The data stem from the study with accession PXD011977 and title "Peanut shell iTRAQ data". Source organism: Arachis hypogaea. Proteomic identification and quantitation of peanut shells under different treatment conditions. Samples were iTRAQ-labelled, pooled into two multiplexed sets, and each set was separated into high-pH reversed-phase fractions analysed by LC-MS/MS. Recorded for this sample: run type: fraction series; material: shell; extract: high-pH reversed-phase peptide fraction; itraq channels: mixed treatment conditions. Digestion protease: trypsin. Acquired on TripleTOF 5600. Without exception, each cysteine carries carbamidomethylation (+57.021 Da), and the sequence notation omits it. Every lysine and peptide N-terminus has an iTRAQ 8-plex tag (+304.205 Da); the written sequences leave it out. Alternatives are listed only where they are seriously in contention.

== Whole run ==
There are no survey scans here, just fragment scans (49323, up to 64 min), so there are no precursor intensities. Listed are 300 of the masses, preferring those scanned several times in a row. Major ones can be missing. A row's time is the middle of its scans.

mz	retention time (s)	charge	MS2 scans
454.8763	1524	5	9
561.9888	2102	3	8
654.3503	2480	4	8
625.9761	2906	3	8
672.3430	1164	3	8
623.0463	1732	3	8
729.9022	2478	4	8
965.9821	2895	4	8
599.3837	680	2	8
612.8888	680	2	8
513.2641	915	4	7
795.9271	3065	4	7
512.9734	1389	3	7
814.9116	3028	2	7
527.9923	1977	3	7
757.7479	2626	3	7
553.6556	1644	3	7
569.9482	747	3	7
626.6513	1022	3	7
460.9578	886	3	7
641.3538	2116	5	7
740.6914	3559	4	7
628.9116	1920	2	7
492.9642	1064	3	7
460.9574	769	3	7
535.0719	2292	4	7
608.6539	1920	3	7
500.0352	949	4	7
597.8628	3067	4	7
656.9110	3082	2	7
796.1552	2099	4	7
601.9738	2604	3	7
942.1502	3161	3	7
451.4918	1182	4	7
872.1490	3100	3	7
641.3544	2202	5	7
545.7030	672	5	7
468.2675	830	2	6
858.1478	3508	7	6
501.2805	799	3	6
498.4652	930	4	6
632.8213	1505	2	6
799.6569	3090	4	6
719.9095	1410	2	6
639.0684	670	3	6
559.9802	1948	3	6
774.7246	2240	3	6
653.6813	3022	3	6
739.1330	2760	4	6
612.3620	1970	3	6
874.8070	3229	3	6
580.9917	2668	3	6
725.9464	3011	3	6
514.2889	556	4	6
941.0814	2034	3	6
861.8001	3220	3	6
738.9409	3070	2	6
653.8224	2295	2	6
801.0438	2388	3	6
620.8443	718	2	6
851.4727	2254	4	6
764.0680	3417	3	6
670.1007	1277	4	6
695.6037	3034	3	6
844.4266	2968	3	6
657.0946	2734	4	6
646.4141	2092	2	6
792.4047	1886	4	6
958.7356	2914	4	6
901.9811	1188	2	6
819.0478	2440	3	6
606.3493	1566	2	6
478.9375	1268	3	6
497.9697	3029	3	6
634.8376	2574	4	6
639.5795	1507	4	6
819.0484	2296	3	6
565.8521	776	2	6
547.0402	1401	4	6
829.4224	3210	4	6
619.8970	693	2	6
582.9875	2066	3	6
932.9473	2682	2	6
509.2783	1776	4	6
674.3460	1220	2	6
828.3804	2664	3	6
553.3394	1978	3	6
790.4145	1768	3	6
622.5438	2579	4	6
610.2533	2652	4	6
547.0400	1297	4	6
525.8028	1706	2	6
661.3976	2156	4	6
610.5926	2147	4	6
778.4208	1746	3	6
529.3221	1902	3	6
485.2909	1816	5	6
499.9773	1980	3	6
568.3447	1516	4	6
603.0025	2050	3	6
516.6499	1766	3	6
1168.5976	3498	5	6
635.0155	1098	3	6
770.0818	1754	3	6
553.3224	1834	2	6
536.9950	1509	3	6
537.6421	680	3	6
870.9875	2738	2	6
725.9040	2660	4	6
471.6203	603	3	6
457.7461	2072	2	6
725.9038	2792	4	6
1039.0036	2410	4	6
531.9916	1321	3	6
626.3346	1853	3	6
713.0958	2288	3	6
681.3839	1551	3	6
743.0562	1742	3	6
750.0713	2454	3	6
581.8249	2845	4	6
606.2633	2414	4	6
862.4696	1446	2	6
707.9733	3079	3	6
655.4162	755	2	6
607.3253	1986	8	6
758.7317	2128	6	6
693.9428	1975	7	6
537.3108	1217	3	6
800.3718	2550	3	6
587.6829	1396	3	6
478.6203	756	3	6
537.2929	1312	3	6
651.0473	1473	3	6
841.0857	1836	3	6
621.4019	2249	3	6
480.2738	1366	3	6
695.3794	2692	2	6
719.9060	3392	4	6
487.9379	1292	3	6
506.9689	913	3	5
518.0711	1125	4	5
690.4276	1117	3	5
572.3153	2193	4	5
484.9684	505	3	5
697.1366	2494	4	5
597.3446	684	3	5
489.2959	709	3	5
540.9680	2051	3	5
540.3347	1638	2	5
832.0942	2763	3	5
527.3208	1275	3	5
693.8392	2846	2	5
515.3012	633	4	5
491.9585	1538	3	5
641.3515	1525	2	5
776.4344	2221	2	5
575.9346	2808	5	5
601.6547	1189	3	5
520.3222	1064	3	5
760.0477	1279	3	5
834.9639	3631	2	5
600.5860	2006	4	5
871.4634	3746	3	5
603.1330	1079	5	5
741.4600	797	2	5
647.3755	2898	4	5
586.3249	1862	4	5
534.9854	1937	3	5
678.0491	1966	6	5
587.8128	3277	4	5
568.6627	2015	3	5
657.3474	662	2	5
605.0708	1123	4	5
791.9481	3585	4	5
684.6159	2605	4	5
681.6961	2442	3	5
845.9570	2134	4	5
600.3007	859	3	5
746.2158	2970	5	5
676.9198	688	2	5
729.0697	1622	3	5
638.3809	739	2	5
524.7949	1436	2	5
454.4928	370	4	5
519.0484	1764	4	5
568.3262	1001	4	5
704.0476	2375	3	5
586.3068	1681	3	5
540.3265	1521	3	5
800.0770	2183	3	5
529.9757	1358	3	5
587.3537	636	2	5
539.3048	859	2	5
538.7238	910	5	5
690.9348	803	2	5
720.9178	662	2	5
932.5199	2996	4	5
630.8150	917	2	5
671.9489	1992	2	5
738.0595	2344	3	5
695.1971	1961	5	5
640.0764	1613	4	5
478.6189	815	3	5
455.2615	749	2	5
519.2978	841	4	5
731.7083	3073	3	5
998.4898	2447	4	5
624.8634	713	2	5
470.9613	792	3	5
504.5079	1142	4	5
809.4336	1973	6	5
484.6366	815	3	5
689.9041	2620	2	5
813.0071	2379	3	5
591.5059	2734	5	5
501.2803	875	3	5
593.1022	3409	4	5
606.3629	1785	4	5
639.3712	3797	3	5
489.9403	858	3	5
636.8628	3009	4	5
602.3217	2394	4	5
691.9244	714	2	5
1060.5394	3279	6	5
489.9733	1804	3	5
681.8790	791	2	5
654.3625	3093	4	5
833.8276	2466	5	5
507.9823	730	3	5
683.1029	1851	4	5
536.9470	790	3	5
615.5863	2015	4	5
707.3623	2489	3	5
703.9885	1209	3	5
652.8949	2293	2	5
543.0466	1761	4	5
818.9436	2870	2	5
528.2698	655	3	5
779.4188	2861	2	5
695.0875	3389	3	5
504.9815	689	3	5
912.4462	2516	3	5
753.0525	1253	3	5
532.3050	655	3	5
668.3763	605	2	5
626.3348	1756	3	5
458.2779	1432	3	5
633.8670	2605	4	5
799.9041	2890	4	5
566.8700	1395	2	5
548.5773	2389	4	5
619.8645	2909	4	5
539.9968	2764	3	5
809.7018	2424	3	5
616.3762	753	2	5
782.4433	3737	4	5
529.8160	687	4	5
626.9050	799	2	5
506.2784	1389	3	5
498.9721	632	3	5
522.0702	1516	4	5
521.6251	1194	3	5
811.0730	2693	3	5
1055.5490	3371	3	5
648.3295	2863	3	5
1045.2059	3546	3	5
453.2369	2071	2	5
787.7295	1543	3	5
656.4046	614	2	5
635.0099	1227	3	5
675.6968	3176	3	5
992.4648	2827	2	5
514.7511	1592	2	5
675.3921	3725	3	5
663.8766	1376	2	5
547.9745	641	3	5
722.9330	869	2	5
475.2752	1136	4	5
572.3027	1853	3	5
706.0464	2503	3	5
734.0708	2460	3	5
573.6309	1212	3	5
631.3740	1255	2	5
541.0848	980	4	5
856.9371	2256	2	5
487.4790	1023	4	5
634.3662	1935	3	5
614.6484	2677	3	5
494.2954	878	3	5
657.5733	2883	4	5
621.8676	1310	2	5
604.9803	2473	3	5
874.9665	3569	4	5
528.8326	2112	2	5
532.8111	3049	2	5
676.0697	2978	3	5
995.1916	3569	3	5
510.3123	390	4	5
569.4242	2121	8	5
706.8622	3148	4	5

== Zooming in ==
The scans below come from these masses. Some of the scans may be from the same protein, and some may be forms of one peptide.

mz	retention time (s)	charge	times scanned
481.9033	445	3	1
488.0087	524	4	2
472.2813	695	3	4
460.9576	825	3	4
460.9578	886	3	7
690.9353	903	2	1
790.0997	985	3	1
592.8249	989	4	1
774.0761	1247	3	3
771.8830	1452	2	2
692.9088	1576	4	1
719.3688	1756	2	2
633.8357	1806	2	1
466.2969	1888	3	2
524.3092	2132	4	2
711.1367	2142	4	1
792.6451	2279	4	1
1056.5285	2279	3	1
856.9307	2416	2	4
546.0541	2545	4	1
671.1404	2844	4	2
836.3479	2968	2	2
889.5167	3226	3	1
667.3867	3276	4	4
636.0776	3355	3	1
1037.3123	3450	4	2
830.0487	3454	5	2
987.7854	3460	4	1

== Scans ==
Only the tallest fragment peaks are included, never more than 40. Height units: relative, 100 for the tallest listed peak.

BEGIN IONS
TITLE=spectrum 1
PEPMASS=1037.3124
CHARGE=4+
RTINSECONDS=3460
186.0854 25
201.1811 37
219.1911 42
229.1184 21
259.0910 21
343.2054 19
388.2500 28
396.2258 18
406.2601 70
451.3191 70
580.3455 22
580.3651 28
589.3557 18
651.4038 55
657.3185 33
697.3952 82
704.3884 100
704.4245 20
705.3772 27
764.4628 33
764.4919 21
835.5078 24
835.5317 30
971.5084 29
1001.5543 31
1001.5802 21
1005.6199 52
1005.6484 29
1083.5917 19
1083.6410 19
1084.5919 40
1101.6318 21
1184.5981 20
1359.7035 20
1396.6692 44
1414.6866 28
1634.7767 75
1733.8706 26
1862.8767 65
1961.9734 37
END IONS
Proposed peptides:
1) TPGHPENFETYGVEVTTGPLGQGIANAVGLALAEK | very likely
Assigned peaks: 451.3191: y1; 580.3651: y2; 651.4038: y3; 764.4919: y4; 835.5078: y5; 1005.6199: y7; 406.2601: b1; 697.3952: b4; 1184.5981: b8; 657.3185: b9^2; 1414.6866: b10; 1634.7767: b12; 1733.8706: b13; 1862.8767: b14; 1961.9734: b15; 1396.6692: b10-H2O; 186.0854: int GQ; 229.1184: int VE; 396.2258: int PLGQ

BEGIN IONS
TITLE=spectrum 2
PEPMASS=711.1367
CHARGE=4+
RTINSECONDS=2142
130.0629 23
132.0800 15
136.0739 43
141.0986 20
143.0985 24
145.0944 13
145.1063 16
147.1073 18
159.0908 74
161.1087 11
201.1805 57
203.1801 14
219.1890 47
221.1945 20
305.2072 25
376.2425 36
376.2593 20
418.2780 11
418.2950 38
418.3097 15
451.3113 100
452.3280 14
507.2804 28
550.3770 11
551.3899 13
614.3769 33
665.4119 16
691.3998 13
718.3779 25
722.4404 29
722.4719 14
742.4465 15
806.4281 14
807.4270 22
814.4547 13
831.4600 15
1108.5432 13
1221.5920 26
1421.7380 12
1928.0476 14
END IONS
Proposed peptides:
1) AMPNILMLRPADGNETAGAYK | very likely
Assigned peaks: 451.3113: y1; 614.3769: y2; 742.4465: y4; 376.2425: b1; 507.2804: b2; 718.3779: b4; 831.4600: b5; 814.4547: b12^2; 136.0739: immonium Y; 305.2072: tag ion

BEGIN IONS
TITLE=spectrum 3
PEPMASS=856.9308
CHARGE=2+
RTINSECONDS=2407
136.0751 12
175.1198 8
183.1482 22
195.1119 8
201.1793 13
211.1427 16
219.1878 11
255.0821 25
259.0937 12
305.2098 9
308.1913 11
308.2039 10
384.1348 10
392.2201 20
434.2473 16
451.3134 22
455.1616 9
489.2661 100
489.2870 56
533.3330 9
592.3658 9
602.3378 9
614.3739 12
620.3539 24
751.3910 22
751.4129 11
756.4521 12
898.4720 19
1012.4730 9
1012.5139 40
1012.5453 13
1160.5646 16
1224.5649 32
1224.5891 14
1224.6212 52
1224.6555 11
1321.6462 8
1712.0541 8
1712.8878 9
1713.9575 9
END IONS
Proposed peptides:
1) ESVMFNPDPPIY | near certain
Assigned peaks: 392.2201: y3; 489.2661: y4; 434.2473: b1; 620.3539: b3; 751.3910: b4; 898.4720: b5; 1012.5139: b6; 1224.5891: b8; 1321.6462: b9; 602.3378: b3-H2O; 592.3658: a3; 136.0751: immonium Y

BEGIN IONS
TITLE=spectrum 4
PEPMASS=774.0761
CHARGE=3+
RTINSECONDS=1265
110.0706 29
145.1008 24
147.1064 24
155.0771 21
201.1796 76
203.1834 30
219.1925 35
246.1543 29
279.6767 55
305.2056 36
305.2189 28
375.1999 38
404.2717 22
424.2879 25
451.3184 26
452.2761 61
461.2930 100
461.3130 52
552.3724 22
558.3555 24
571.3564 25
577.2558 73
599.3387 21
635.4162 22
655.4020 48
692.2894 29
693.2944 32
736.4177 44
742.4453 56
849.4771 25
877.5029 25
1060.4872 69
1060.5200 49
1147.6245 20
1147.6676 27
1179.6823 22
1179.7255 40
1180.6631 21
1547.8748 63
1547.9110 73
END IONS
Proposed peptides:
1) VGPPPPPSGGLPGTLN(+0.98)SDEAR | very likely
Assigned peaks: 246.1543: y2; 375.1999: y3; 577.2558: y5; 692.2894: y6; 1060.4872: y10; 558.3555: b3; 655.4020: b4; 1147.6245: b10

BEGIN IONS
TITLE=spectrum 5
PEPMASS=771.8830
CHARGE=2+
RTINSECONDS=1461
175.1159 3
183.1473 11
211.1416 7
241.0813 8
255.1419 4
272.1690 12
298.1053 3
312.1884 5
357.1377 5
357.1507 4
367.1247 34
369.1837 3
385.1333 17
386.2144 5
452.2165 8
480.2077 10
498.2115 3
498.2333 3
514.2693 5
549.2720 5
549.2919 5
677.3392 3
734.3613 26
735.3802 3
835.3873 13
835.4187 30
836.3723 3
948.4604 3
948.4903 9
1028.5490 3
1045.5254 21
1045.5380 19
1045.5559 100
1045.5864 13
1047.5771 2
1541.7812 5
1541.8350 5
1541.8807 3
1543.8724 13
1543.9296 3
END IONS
Proposed peptides: no reliable match

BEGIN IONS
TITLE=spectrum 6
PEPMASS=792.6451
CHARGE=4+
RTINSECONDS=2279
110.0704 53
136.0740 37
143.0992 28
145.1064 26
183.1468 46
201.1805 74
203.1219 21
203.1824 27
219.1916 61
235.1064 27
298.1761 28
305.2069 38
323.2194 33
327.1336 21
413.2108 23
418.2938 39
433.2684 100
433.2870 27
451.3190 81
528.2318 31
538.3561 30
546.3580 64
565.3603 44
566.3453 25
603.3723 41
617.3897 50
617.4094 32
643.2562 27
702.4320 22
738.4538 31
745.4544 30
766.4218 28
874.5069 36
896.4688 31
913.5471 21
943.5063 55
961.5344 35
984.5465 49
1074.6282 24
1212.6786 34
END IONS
Proposed peptides:
1) QLAQESLSSFPLSDDDSFSENDK | very likely
Assigned peaks: 451.3190: y1; 566.3453: y2; 896.4688: y5; 433.2684: b1; 546.3580: b2; 617.3897: b3; 745.4544: b4; 874.5069: b5; 961.5344: b6; 1074.6282: b7; 943.5063: b6-H2O; 298.1761: int PLS; 528.2318: int PLSDD; 643.2562: int PLSDDD

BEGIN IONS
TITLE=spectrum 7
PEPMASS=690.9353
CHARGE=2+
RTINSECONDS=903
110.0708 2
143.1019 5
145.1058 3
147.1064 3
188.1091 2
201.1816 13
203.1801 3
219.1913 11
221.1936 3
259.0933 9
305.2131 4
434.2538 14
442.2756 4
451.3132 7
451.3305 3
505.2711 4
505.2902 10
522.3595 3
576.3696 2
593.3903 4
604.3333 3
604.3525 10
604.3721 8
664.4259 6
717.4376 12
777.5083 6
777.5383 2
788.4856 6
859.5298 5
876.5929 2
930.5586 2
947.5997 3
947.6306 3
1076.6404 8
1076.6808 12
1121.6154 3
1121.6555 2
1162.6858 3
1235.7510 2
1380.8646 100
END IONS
Proposed peptides:
1) EAVIAAAK | near certain
Assigned peaks: 451.3132: y1; 522.3595: y2; 593.3903: y3; 664.4259: y4; 777.5083: y5; 876.5929: y6; 947.6306: y7; 434.2538: b1; 505.2902: b2; 604.3525: b3; 717.4376: b4; 788.4856: b5; 859.5298: b6; 930.5586: b7; 576.3696: a3; 1380.8646: p; 305.2131: tag ion

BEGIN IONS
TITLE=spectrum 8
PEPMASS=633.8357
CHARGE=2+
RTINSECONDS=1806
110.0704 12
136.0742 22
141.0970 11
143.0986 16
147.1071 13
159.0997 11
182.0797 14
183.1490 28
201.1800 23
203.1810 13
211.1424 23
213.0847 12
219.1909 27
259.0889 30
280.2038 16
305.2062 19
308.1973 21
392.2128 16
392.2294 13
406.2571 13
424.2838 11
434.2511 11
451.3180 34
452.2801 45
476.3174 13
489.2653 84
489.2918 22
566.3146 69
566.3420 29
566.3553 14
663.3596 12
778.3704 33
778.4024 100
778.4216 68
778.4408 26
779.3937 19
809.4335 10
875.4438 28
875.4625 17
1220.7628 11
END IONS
Compared with scan 3, the neutral mass is about 446.19 Da lighter. The peaks in common include scan 3's y3 and y4. Moved by the same mass: that scan's b5 to 452.2801 (b1 here), b6 to 566.3146 (b2 here), b8 to 778.4024 (b4 here), b9 to 875.4625 (b5 here).
Proposed peptides:
1) FNPDPPIY | near certain
Assigned peaks: 182.0797: y1; 392.2128: y3; 489.2653: y4; 452.2801: b1; 566.3146: b2; 663.3596: b3; 778.4024: b4; 875.4625: b5; 424.2838: a1; 136.0742: immonium Y

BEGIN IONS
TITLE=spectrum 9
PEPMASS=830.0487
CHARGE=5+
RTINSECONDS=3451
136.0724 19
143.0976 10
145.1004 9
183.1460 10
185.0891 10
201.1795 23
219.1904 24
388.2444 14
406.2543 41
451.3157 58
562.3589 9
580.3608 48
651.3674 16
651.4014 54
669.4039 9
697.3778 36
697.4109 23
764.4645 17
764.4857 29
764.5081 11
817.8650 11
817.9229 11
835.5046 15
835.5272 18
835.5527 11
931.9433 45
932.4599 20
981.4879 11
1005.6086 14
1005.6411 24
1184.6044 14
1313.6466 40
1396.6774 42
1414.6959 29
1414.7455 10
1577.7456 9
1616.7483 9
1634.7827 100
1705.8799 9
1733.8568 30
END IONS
The same neutral mass as scan 1, in a different charge state and at about the same time. Shared peaks include scan 1's b12, b13, y1, y2, y3, y4, y5 and y7.
Proposed peptides:
1) TPGHPENFETYGVEVTTGPLGQGIANAVGLALAEK | very likely
Assigned peaks: 451.3157: y1; 580.3608: y2; 651.4014: y3; 764.4857: y4; 835.5272: y5; 1005.6086: y7; 406.2543: b1; 1184.6044: b8; 1313.6466: b9; 1414.6959: b10; 1577.7456: b11; 1634.7827: b12; 1733.8568: b13; 931.9433: b14^2; 981.4879: b15^2; 562.3589: y2-H2O; 1396.6774: b10-H2O; 1616.7483: b12-H2O

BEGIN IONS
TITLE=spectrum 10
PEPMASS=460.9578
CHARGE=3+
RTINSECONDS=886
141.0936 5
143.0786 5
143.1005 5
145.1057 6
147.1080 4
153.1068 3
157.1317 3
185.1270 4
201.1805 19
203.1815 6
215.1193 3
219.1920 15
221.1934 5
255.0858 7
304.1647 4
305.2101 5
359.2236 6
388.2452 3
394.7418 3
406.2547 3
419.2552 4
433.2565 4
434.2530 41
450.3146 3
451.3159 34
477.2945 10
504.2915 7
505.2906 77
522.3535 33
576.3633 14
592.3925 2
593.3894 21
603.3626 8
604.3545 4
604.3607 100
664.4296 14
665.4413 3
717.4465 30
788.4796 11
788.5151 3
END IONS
Same neutral mass as scan 7, in a different charge state and at about the same time. The peaks in common include scan 7's b2, b3, b4, b5, y1, y2, y3 and y4.
Proposed peptides:
1) EAVIAAAK | near certain
Assigned peaks: 451.3159: y1; 522.3535: y2; 593.3894: y3; 664.4296: y4; 434.2530: b1; 505.2906: b2; 604.3607: b3; 717.4465: b4; 788.4796: b5; 406.2547: a1; 477.2945: a2; 576.3633: a3; 157.1317: int IA-CO; 185.1270: int IA; 305.2101: tag ion

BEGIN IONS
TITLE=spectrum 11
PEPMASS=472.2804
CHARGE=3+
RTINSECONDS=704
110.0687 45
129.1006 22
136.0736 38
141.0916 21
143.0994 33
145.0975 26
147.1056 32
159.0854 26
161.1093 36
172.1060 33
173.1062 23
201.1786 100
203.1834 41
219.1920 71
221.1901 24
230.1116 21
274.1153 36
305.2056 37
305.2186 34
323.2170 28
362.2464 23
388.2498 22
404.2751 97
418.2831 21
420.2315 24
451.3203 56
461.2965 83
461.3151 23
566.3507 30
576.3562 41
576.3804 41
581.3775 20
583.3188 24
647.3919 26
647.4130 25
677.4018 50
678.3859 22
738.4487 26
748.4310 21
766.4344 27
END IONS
Proposed peptides:
1) TLGAMADK | long shot
Assigned peaks: 451.3203: y1; 566.3507: y2; 420.2315: y5^2; 576.3562: b3; 647.4130: b4

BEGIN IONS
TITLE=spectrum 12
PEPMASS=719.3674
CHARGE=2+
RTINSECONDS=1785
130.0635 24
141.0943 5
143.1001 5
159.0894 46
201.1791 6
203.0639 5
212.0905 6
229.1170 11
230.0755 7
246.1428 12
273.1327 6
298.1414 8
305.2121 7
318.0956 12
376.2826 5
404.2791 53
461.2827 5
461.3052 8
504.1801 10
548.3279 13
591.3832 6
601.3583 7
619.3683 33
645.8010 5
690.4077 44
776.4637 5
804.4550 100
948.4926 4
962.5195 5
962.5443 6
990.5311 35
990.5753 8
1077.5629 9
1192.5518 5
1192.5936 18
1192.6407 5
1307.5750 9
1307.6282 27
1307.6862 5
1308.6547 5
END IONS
Proposed peptides:
1) VGSAANWSN(+0.98)NI | near certain
Assigned peaks: 246.1428: y2; 404.2791: b1; 461.3052: b2; 548.3279: b3; 619.3683: b4; 690.4077: b5; 804.4550: b6; 990.5311: b7; 1077.5629: b8; 1192.5936: b9; 229.1170: y2-NH3; 601.3583: b4-H2O; 376.2826: a1; 203.0639: int SN(+0.98); 230.0755: int N(+0.98)N; 159.0894: immonium W; 305.2121: tag ion

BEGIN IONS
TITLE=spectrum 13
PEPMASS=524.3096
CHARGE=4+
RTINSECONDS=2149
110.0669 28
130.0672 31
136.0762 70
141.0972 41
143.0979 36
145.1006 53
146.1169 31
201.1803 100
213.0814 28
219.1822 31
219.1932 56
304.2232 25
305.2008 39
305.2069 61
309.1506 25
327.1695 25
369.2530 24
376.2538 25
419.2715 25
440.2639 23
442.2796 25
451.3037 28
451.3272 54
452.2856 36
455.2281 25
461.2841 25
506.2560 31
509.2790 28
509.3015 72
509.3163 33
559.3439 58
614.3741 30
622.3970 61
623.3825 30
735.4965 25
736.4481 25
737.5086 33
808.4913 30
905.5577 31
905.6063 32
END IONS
Proposed peptides:
1) FGLLPTQQPPPKY | near certain
Assigned peaks: 614.3741: y2; 808.4913: y4; 905.5577: y5; 452.2856: b1; 509.3015: b2; 622.3970: b3; 327.1695: int PTQ; 455.2281: int PTQQ; 136.0762: immonium Y

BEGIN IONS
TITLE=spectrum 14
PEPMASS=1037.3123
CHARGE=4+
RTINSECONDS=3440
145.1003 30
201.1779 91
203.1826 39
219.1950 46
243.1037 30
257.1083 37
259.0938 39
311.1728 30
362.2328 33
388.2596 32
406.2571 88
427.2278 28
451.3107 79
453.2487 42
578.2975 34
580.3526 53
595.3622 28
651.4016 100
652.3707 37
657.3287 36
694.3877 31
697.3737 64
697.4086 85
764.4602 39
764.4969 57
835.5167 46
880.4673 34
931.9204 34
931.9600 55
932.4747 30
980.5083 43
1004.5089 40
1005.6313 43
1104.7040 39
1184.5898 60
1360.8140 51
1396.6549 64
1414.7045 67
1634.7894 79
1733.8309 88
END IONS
The same precursor as scan 1 and at about the same time. Shared peaks include scan 1's b10, b12, y1, y2, y3, y4, y5 and y7.
Proposed peptides:
1) TPGHPENFETYGVEVTTGPLGQGIANAVGLALAEK | very likely
Assigned peaks: 451.3107: y1; 580.3526: y2; 651.4016: y3; 764.4969: y4; 835.5167: y5; 1005.6313: y7; 1104.7040: y8; 1360.8140: y11; 406.2571: b1; 697.4086: b4; 1184.5898: b8; 657.3287: b9^2; 1414.7045: b10; 1634.7894: b12; 1733.8309: b13; 931.9600: b14^2; 453.2487: b6-H2O^2; 1396.6549: b10-H2O

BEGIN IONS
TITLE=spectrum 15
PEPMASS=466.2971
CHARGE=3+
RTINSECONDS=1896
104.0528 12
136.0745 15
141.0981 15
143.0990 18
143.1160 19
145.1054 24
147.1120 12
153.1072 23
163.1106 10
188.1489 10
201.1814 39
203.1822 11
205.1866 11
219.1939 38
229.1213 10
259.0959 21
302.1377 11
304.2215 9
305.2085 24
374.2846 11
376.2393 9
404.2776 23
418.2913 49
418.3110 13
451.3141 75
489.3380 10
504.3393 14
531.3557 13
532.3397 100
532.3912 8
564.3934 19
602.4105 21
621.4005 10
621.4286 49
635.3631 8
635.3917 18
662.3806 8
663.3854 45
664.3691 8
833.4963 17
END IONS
Proposed peptides:
1) LNMIGIK | very likely
Assigned peaks: 451.3141: y1; 564.3934: y2; 621.4286: y3; 418.2913: b1; 532.3397: b2; 663.3854: b3; 833.4963: b5; 504.3393: a2; 635.3917: a3; 104.0528: immonium M

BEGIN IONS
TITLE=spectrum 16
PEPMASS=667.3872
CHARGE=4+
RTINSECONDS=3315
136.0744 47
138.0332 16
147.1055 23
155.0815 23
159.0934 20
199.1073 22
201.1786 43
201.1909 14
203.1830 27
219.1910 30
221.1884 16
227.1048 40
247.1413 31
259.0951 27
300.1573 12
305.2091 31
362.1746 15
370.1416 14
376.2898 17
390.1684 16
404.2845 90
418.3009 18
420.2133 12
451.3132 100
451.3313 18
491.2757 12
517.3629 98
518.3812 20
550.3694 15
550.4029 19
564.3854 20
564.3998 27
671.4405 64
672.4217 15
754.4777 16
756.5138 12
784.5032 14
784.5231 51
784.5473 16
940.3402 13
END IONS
Proposed peptides:
1) VLPGLIGGSADLASSN(+0.98)MTLLK | long shot
2) VLPGLLGGSADLASSN(+0.98)MTLLK | long shot
3) VLPGLIGGSADLASSNMTLLK via the M+1 peak | long shot
Assigned peaks, assuming the first: 451.3132: y1; 564.3998: y2; 404.2845: b1; 517.3629: b2; 671.4405: b4; 784.5231: b5; 376.2898: a1; 300.1573: int ADL; 305.2091: tag ion

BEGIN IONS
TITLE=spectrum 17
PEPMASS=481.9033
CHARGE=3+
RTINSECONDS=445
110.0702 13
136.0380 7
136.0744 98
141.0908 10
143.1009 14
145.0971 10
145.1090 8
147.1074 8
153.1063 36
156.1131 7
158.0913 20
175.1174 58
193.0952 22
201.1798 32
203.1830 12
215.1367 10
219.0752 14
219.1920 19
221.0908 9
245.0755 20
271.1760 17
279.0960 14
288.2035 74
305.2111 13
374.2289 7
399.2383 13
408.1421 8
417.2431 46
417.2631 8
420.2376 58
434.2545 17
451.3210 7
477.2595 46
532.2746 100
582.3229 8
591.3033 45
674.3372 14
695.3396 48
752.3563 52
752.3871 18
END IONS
Proposed peptides:
1) N(+0.98)GNTGYDEIR | near certain
Assigned peaks: 175.1174: y1; 288.2035: y2; 417.2431: y3; 532.2746: y4; 695.3396: y5; 752.3563: y6; 420.2376: b1; 477.2595: b2; 591.3033: b3; 158.0913: y1-NH3; 271.1760: y2-NH3; 399.2383: y3-H2O; 674.3372: b4-H2O; 193.0952: int GY-CO; 221.0908: int GY; 245.0755: int DE; 279.0960: int YD; 408.1421: int YDE; 136.0744: immonium Y; 305.2111: tag ion

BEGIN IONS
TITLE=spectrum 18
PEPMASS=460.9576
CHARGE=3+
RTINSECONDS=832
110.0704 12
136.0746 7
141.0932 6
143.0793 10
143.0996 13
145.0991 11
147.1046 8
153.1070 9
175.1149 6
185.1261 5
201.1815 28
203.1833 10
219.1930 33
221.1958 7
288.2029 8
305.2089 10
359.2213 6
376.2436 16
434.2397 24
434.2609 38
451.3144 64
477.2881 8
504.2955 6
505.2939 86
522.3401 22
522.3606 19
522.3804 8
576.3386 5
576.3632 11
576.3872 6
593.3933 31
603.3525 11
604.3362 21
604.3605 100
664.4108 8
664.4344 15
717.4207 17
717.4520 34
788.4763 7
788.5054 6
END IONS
The same precursor as scan 10. Shared peaks include scan 10's b2, b3, b4, b5, y1, y2, y3 and y4.
Proposed peptides:
1) EAVIAAAK | near certain
Assigned peaks: 451.3144: y1; 522.3606: y2; 593.3933: y3; 664.4344: y4; 434.2609: b1; 505.2939: b2; 604.3605: b3; 717.4520: b4; 788.4763: b5; 477.2881: a2; 576.3632: a3

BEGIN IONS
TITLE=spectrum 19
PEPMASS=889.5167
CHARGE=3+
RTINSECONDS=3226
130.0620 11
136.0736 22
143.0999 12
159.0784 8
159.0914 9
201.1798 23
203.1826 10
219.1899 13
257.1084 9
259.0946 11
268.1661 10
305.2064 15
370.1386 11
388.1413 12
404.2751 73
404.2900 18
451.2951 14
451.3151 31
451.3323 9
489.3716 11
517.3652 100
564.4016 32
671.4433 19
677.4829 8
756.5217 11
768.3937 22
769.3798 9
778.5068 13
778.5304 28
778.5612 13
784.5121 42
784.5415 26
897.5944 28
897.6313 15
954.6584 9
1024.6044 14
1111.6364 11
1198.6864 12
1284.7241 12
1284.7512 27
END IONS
Proposed peptides:
1) VLPGLIGGSADLASSN(+0.98)MTLLK | toss-up
2) VLPGLLGGSADLASSN(+0.98)MTLLK | toss-up
I/L variants: identical fragment masses.
Assigned peaks, assuming the first: 451.3151: y1; 564.4016: y2; 677.4829: y3; 778.5304: y4; 1024.6044: y6; 1111.6364: y7; 1198.6864: y8; 404.2751: b1; 517.3652: b2; 671.4433: b4; 784.5121: b5; 897.5944: b6; 1284.7512: b11; 489.3716: a2; 268.1661: int LPG

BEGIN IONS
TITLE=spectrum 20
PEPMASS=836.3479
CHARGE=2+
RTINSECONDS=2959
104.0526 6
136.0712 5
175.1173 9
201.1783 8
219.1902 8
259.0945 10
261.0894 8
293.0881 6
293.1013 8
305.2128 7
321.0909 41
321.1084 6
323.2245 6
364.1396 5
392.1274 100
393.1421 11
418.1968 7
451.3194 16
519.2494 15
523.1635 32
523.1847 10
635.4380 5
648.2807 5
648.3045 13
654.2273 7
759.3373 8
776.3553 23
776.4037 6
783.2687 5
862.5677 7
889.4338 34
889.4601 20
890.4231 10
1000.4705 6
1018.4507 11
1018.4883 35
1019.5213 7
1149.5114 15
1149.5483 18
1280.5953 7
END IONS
Proposed peptides: no peptide assigned

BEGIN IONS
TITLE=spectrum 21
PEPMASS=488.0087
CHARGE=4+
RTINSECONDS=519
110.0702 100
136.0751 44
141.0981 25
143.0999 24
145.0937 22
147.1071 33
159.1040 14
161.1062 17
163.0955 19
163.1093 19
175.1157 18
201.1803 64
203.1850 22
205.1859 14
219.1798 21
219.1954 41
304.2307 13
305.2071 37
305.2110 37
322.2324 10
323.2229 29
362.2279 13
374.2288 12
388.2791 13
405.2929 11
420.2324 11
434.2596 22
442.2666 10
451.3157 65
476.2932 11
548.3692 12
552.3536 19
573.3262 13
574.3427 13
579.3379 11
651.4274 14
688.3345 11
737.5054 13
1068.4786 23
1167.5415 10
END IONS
Proposed peptides:
1) HMDHENVMSIK | near certain
Assigned peaks: 451.3157: y1; 651.4274: y3; 442.2666: b1; 688.3345: b3; 1068.4786: b6; 1167.5415: b7; 110.0702: immonium H; 305.2110: tag ion

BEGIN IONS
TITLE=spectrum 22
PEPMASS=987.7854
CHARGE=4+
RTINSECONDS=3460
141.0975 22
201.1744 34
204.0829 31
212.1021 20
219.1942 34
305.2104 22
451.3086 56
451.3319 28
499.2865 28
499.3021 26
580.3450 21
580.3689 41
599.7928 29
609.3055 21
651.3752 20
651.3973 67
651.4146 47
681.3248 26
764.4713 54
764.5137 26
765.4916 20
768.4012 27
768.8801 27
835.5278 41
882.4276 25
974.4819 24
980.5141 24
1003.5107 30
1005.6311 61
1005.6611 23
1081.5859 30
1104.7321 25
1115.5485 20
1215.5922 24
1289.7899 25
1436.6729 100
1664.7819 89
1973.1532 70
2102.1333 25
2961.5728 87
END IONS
Against scan 9, the neutral mass is about 198.09 Da lighter. Recurring here: that scan's y2, y3, y4, y5 and y7. Moved by the same mass, divided by the ion's charge: scan 9's b9 to 1115.5485 (b7 here), b12 to 1436.6729 (b10 here), b15^2 to 882.4276 (b13^2 here).
Proposed peptides:
1) GHPENFETYGVEVTTGPLGQGIANAVGLALAEK | very likely
Assigned peaks: 580.3689: y2; 651.3973: y3; 764.4713: y4; 835.5278: y5; 1005.6311: y7; 1289.7899: y10; 499.2865: b2; 1115.5485: b7; 1436.6729: b10; 1664.7819: b12; 882.4276: b13^2; 599.7928: b8-H2O^2; 681.3248: b9-H2O^2; 974.4819: b15-H2O^2; 305.2104: tag ion

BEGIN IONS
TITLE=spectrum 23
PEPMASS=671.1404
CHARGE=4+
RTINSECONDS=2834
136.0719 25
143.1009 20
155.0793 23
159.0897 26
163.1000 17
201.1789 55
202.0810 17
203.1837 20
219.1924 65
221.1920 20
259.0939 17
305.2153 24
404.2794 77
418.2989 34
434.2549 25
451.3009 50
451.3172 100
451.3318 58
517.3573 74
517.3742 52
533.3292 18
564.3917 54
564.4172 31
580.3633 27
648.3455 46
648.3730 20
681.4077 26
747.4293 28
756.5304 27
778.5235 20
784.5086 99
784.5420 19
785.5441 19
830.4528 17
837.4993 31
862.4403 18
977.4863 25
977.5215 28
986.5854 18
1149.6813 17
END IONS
Proposed peptides:
1) VLPGLIGGSADLASSNM(+15.99)TLLK | toss-up
2) VLPGLLGGSADLASSNM(+15.99)TLLK | toss-up
I/L variants: identical fragment masses.
Assigned peaks, assuming the first: 451.3172: y1; 564.3917: y2; 778.5235: y4; 404.2794: b1; 517.3573: b2; 784.5086: b5; 202.0810: int GGS

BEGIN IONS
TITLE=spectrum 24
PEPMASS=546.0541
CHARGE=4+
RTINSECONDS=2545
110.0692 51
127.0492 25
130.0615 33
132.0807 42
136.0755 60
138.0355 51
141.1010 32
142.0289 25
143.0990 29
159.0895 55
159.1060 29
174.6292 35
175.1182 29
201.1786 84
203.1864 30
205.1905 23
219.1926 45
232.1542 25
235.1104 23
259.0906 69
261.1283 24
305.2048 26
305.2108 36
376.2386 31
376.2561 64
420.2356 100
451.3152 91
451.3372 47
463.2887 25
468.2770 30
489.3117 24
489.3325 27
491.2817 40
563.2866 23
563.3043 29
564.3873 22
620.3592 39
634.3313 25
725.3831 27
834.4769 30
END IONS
Proposed peptides: none found

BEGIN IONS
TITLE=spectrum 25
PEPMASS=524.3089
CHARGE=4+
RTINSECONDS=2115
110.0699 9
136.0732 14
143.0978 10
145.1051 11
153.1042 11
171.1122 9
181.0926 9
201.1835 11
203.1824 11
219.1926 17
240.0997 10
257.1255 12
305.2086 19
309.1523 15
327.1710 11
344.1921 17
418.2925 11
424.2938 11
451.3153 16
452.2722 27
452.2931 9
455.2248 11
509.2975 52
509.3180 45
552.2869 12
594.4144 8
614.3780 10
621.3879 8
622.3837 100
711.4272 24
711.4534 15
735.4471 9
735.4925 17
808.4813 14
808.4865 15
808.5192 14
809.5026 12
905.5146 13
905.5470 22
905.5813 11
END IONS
Same precursor as scan 13. The peaks in common include that scan's b2, b3, y2, y4 and y5.
Proposed peptides:
1) FGLLPTQQPPPKY | near certain
Assigned peaks: 614.3780: y2; 711.4272: y3; 808.4865: y4; 905.5470: y5; 452.2722: b1; 509.2975: b2; 622.3837: b3; 424.2938: a1; 171.1122: int GL; 257.1255: int QQ; 455.2248: int PTQQ; 136.0732: immonium Y; 305.2086: tag ion

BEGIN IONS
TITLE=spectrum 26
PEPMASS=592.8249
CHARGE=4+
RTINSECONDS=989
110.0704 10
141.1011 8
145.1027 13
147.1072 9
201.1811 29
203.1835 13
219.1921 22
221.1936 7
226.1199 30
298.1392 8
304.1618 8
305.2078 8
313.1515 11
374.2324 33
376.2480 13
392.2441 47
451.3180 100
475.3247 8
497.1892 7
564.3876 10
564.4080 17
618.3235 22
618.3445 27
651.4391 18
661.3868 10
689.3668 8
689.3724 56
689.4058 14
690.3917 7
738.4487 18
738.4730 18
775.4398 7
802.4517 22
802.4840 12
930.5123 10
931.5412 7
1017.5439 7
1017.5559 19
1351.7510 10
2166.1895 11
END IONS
Proposed peptides:
1) SPEALQSPQSN(+0.98)SVSSLK | likely
2) SPEALQSPQ(+0.98)SNSVSSLK | long shot
3) SPEALQSPQSNSVSSLK via the M+1 peak | long shot
Assigned peaks, assuming the first: 451.3180: y1; 564.4080: y2; 651.4391: y3; 738.4730: y4; 1351.7510: y10; 392.2441: b1; 618.3445: b3; 689.3724: b4; 802.4517: b5; 930.5123: b6; 1017.5559: b7; 661.3868: a4; 226.1199: int PQ; 298.1392: int PEA; 313.1515: int QSP

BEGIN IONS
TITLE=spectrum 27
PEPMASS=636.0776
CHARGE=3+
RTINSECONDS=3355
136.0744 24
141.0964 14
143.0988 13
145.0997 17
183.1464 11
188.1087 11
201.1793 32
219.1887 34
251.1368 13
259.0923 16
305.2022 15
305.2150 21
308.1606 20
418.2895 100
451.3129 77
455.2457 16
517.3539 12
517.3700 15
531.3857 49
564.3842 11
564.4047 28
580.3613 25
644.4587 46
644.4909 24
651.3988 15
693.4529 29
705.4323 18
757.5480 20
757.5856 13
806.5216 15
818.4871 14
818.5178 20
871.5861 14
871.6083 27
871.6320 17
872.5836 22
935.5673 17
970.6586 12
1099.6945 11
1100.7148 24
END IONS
Proposed peptides:
1) ILLLNVELELK via the M+1 peak | near certain
Assigned peaks: 451.3129: y1; 564.4047: y2; 693.4529: y3; 806.5216: y4; 935.5673: y5; 418.2895: b1; 531.3857: b2; 644.4587: b3; 757.5480: b4; 871.5861: b5; 970.6586: b6; 1099.6945: b7; 872.5836: b5+i

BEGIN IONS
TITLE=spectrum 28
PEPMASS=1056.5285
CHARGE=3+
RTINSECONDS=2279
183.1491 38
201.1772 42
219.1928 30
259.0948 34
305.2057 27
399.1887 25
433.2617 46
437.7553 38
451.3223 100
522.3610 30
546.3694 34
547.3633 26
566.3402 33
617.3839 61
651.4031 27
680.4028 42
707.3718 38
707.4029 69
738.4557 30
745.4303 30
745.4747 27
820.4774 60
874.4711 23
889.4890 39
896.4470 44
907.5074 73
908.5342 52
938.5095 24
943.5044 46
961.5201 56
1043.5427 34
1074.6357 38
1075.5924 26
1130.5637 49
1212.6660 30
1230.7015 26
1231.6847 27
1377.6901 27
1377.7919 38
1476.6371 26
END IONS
The same neutral mass as scan 6, at another charge and at about the same time. The peaks in common include scan 6's b1, b3, b6, y1 and y2.
Proposed peptides:
1) QLAQESLSSFPLSDDDSFSENDK | very likely
Assigned peaks: 451.3223: y1; 566.3402: y2; 896.4470: y5; 1043.5427: y6; 1130.5637: y7; 433.2617: b1; 617.3839: b3; 874.4711: b5; 961.5201: b6; 943.5044: b6-H2O

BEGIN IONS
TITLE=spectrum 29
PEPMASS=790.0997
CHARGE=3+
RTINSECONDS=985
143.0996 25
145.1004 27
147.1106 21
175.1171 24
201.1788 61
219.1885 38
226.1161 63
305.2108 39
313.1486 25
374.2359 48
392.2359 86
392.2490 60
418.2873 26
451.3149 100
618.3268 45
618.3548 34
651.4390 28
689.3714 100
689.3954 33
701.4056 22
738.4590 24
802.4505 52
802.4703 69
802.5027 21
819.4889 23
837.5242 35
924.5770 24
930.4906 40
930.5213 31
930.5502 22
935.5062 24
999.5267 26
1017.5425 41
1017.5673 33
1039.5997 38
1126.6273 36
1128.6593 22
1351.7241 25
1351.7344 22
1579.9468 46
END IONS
Proposed peptides:
1) SPEALQSPQSN(+0.98)SVSSLK | near certain
Assigned peaks: 451.3149: y1; 651.4390: y3; 738.4590: y4; 837.5242: y5; 924.5770: y6; 1039.5997: y7; 1126.6273: y8; 1351.7344: y10; 392.2490: b1; 689.3714: b4; 802.4703: b5; 930.5213: b6; 1017.5425: b7; 999.5267: b7-H2O; 313.1486: int QSP; 305.2108: tag ion

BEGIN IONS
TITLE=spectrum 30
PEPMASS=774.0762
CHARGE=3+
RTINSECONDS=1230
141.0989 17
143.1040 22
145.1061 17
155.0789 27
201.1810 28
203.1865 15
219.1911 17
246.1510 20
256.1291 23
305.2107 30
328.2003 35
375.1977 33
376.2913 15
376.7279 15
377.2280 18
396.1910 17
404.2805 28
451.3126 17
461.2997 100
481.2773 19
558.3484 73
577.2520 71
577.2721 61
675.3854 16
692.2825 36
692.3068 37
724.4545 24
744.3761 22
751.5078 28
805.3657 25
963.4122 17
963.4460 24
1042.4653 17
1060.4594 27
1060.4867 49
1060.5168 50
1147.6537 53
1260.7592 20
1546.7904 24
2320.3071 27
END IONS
The same precursor as scan 4. The peaks in common include that scan's b3, y3, y5, y6 and y10.
Proposed peptides:
1) VGPPPPPSGGLPGTLN(+0.98)SDEAR | near certain
Assigned peaks: 375.1977: y3; 577.2520: y5; 692.2825: y6; 805.3657: y7; 963.4460: y9; 1060.4867: y10; 404.2805: b1; 461.2997: b2; 558.3484: b3; 1147.6537: b10; 1042.4653: y10-H2O; 376.2913: a1; 256.1291: int PGT; 305.2107: tag ion

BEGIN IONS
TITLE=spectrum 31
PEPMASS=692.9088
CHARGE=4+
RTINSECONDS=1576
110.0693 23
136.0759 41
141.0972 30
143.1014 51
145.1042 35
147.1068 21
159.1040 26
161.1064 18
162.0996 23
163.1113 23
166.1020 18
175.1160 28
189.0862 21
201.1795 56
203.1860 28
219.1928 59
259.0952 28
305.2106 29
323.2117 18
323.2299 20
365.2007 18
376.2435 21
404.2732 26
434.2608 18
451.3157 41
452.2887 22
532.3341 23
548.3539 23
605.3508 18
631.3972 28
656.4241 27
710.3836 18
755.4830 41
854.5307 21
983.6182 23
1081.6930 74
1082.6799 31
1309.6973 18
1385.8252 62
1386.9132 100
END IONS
Proposed peptides: none found

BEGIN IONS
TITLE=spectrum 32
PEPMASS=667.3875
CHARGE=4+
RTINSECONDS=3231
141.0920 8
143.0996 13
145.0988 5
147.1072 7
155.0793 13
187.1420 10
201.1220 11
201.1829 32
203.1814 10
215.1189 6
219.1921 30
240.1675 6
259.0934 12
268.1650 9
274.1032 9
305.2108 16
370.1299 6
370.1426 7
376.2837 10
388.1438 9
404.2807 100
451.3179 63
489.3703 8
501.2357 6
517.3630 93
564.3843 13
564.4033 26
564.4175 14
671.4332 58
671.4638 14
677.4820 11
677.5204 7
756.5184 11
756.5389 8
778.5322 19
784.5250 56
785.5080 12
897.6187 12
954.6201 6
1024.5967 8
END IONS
Proposed peptides:
1) VLPGLIGGSADLASSN(+0.98)MTLLK | toss-up
2) VLPGLLGGSADLASSN(+0.98)MTLLK | toss-up
3) VLPGLIGGSADLASSNMTLLK via the M+1 peak | long shot
Assigned peaks, assuming the first: 451.3179: y1; 564.4033: y2; 677.4820: y3; 778.5322: y4; 1024.5967: y6; 404.2807: b1; 517.3630: b2; 671.4332: b4; 784.5250: b5; 897.6187: b6; 954.6201: b7; 376.2837: a1; 489.3703: a2; 155.0793: int PG; 268.1650: int LPG; 274.1032: int SAD; 305.2108: tag ion

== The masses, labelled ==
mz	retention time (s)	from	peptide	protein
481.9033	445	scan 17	N(+0.98)GNTGYDEIR	transketolase (A0A444XUY6)
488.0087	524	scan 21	HMDHENVMSIK	mitogen-activated protein kinase (A0A445EIF8)
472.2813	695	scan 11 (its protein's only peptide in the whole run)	TLGAMADK (only a guess)	Cytochrome P450 (A0A445D0N9), if the peptide is right (rests on one peptide)
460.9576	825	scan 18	EAVIAAAK	transketolase (A0A444XUY6)
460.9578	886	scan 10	EAVIAAAK	transketolase (A0A444XUY6)
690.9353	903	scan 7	EAVIAAAK	transketolase (A0A444XUY6)
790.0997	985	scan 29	SPEALQSPQSN(+0.98)SVSSLK	Stem-specific protein (A0A444XX06)
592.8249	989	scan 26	SPEALQSPQSN(+0.98)SVSSLK (modification uncertain)	Stem-specific protein (A0A444XX06)
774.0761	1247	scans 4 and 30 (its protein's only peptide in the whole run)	VGPPPPPSGGLPGTLN(+0.98)SDEAR	16 kDa subunit of oxygen evolving system of photosystem II (A0A445EH87) (rests on one peptide)
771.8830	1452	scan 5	unknown	-
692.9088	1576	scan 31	unknown	-
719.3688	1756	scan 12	VGSAANWSN(+0.98)NI	Stem-specific protein (A0A444XX06)
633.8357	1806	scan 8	FNPDPPIY	mitogen-activated protein kinase (A0A445EIF8)
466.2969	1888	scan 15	LNMIGIK	3-hydroxy-3-methylglutaryl coenzyme A reductase (A0A445C4E1)
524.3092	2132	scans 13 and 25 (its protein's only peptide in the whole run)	FGLLPTQQPPPKY	Nucleolar protein 10 (A0A445DPP9) (rests on one peptide)
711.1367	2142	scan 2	AMPNILMLRPADGNETAGAYK	transketolase (A0A444XUY6)
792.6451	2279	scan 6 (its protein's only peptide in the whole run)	QLAQESLSSFPLSDDDSFSENDK	UDP-glucose:glycoprotein glucosyltransferase (A0A445BA60) (rests on one peptide)
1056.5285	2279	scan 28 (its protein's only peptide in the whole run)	QLAQESLSSFPLSDDDSFSENDK	UDP-glucose:glycoprotein glucosyltransferase (A0A445BA60) (rests on one peptide)
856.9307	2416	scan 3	ESVMFNPDPPIY	a variant or close relative of mitogen-activated protein kinase (A0A445EIF8)
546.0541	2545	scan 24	unknown	-
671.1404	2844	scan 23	VLPGLIGGSADLASSNM(+15.99)TLLK (I or L uncertain)	transketolase (A0A444XUY6)
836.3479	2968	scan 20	unknown	-
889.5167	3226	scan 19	VLPGLIGGSADLASSN(+0.98)MTLLK (I or L uncertain)	transketolase (A0A444XUY6)
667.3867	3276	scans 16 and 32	VLPGLIGGSADLASSN(+0.98)MTLLK (I or L uncertain)	transketolase (A0A444XUY6)
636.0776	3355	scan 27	ILLLNVELELK via the M+1 peak	3-hydroxy-3-methylglutaryl coenzyme A reductase (A0A445C4E1)
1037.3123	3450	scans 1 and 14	TPGHPENFETYGVEVTTGPLGQGIANAVGLALAEK	transketolase (A0A444XUY6)
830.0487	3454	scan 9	TPGHPENFETYGVEVTTGPLGQGIANAVGLALAEK	transketolase (A0A444XUY6)
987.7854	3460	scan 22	GHPENFETYGVEVTTGPLGQGIANAVGLALAEK	transketolase (A0A444XUY6)

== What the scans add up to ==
- Scans 1, 2, 7, 9, 10, 14, 17, 18, 19, 22, 23 and 32: 6 peptides of transketolase (Ahy_B09g099515, A0A444XUY6). These scans cover residues 195-229, 315-324, 467-487, 582-602 and 751-758 of its 761 residues. Scan 16 may belong here too.
- Scans 3, 8 and 21: 3 peptides of mitogen-activated protein kinase (Ahy_A02g009876, A0A445EIF8) or of its close relatives.
- Scans 12, 26 and 29: 2 peptides of Stem-specific protein (Ahy_B09g100169, A0A444XX06). These scans cover residues 12-28 and 239-249 of its 249 residues.
- Scans 15 and 27: 2 peptides of 3-hydroxy-3-methylglutaryl coenzyme A reductase (Ahy_A07g031576, A0A445C4E1). These scans cover residues 827-833 and 872-882 of its 1195 residues.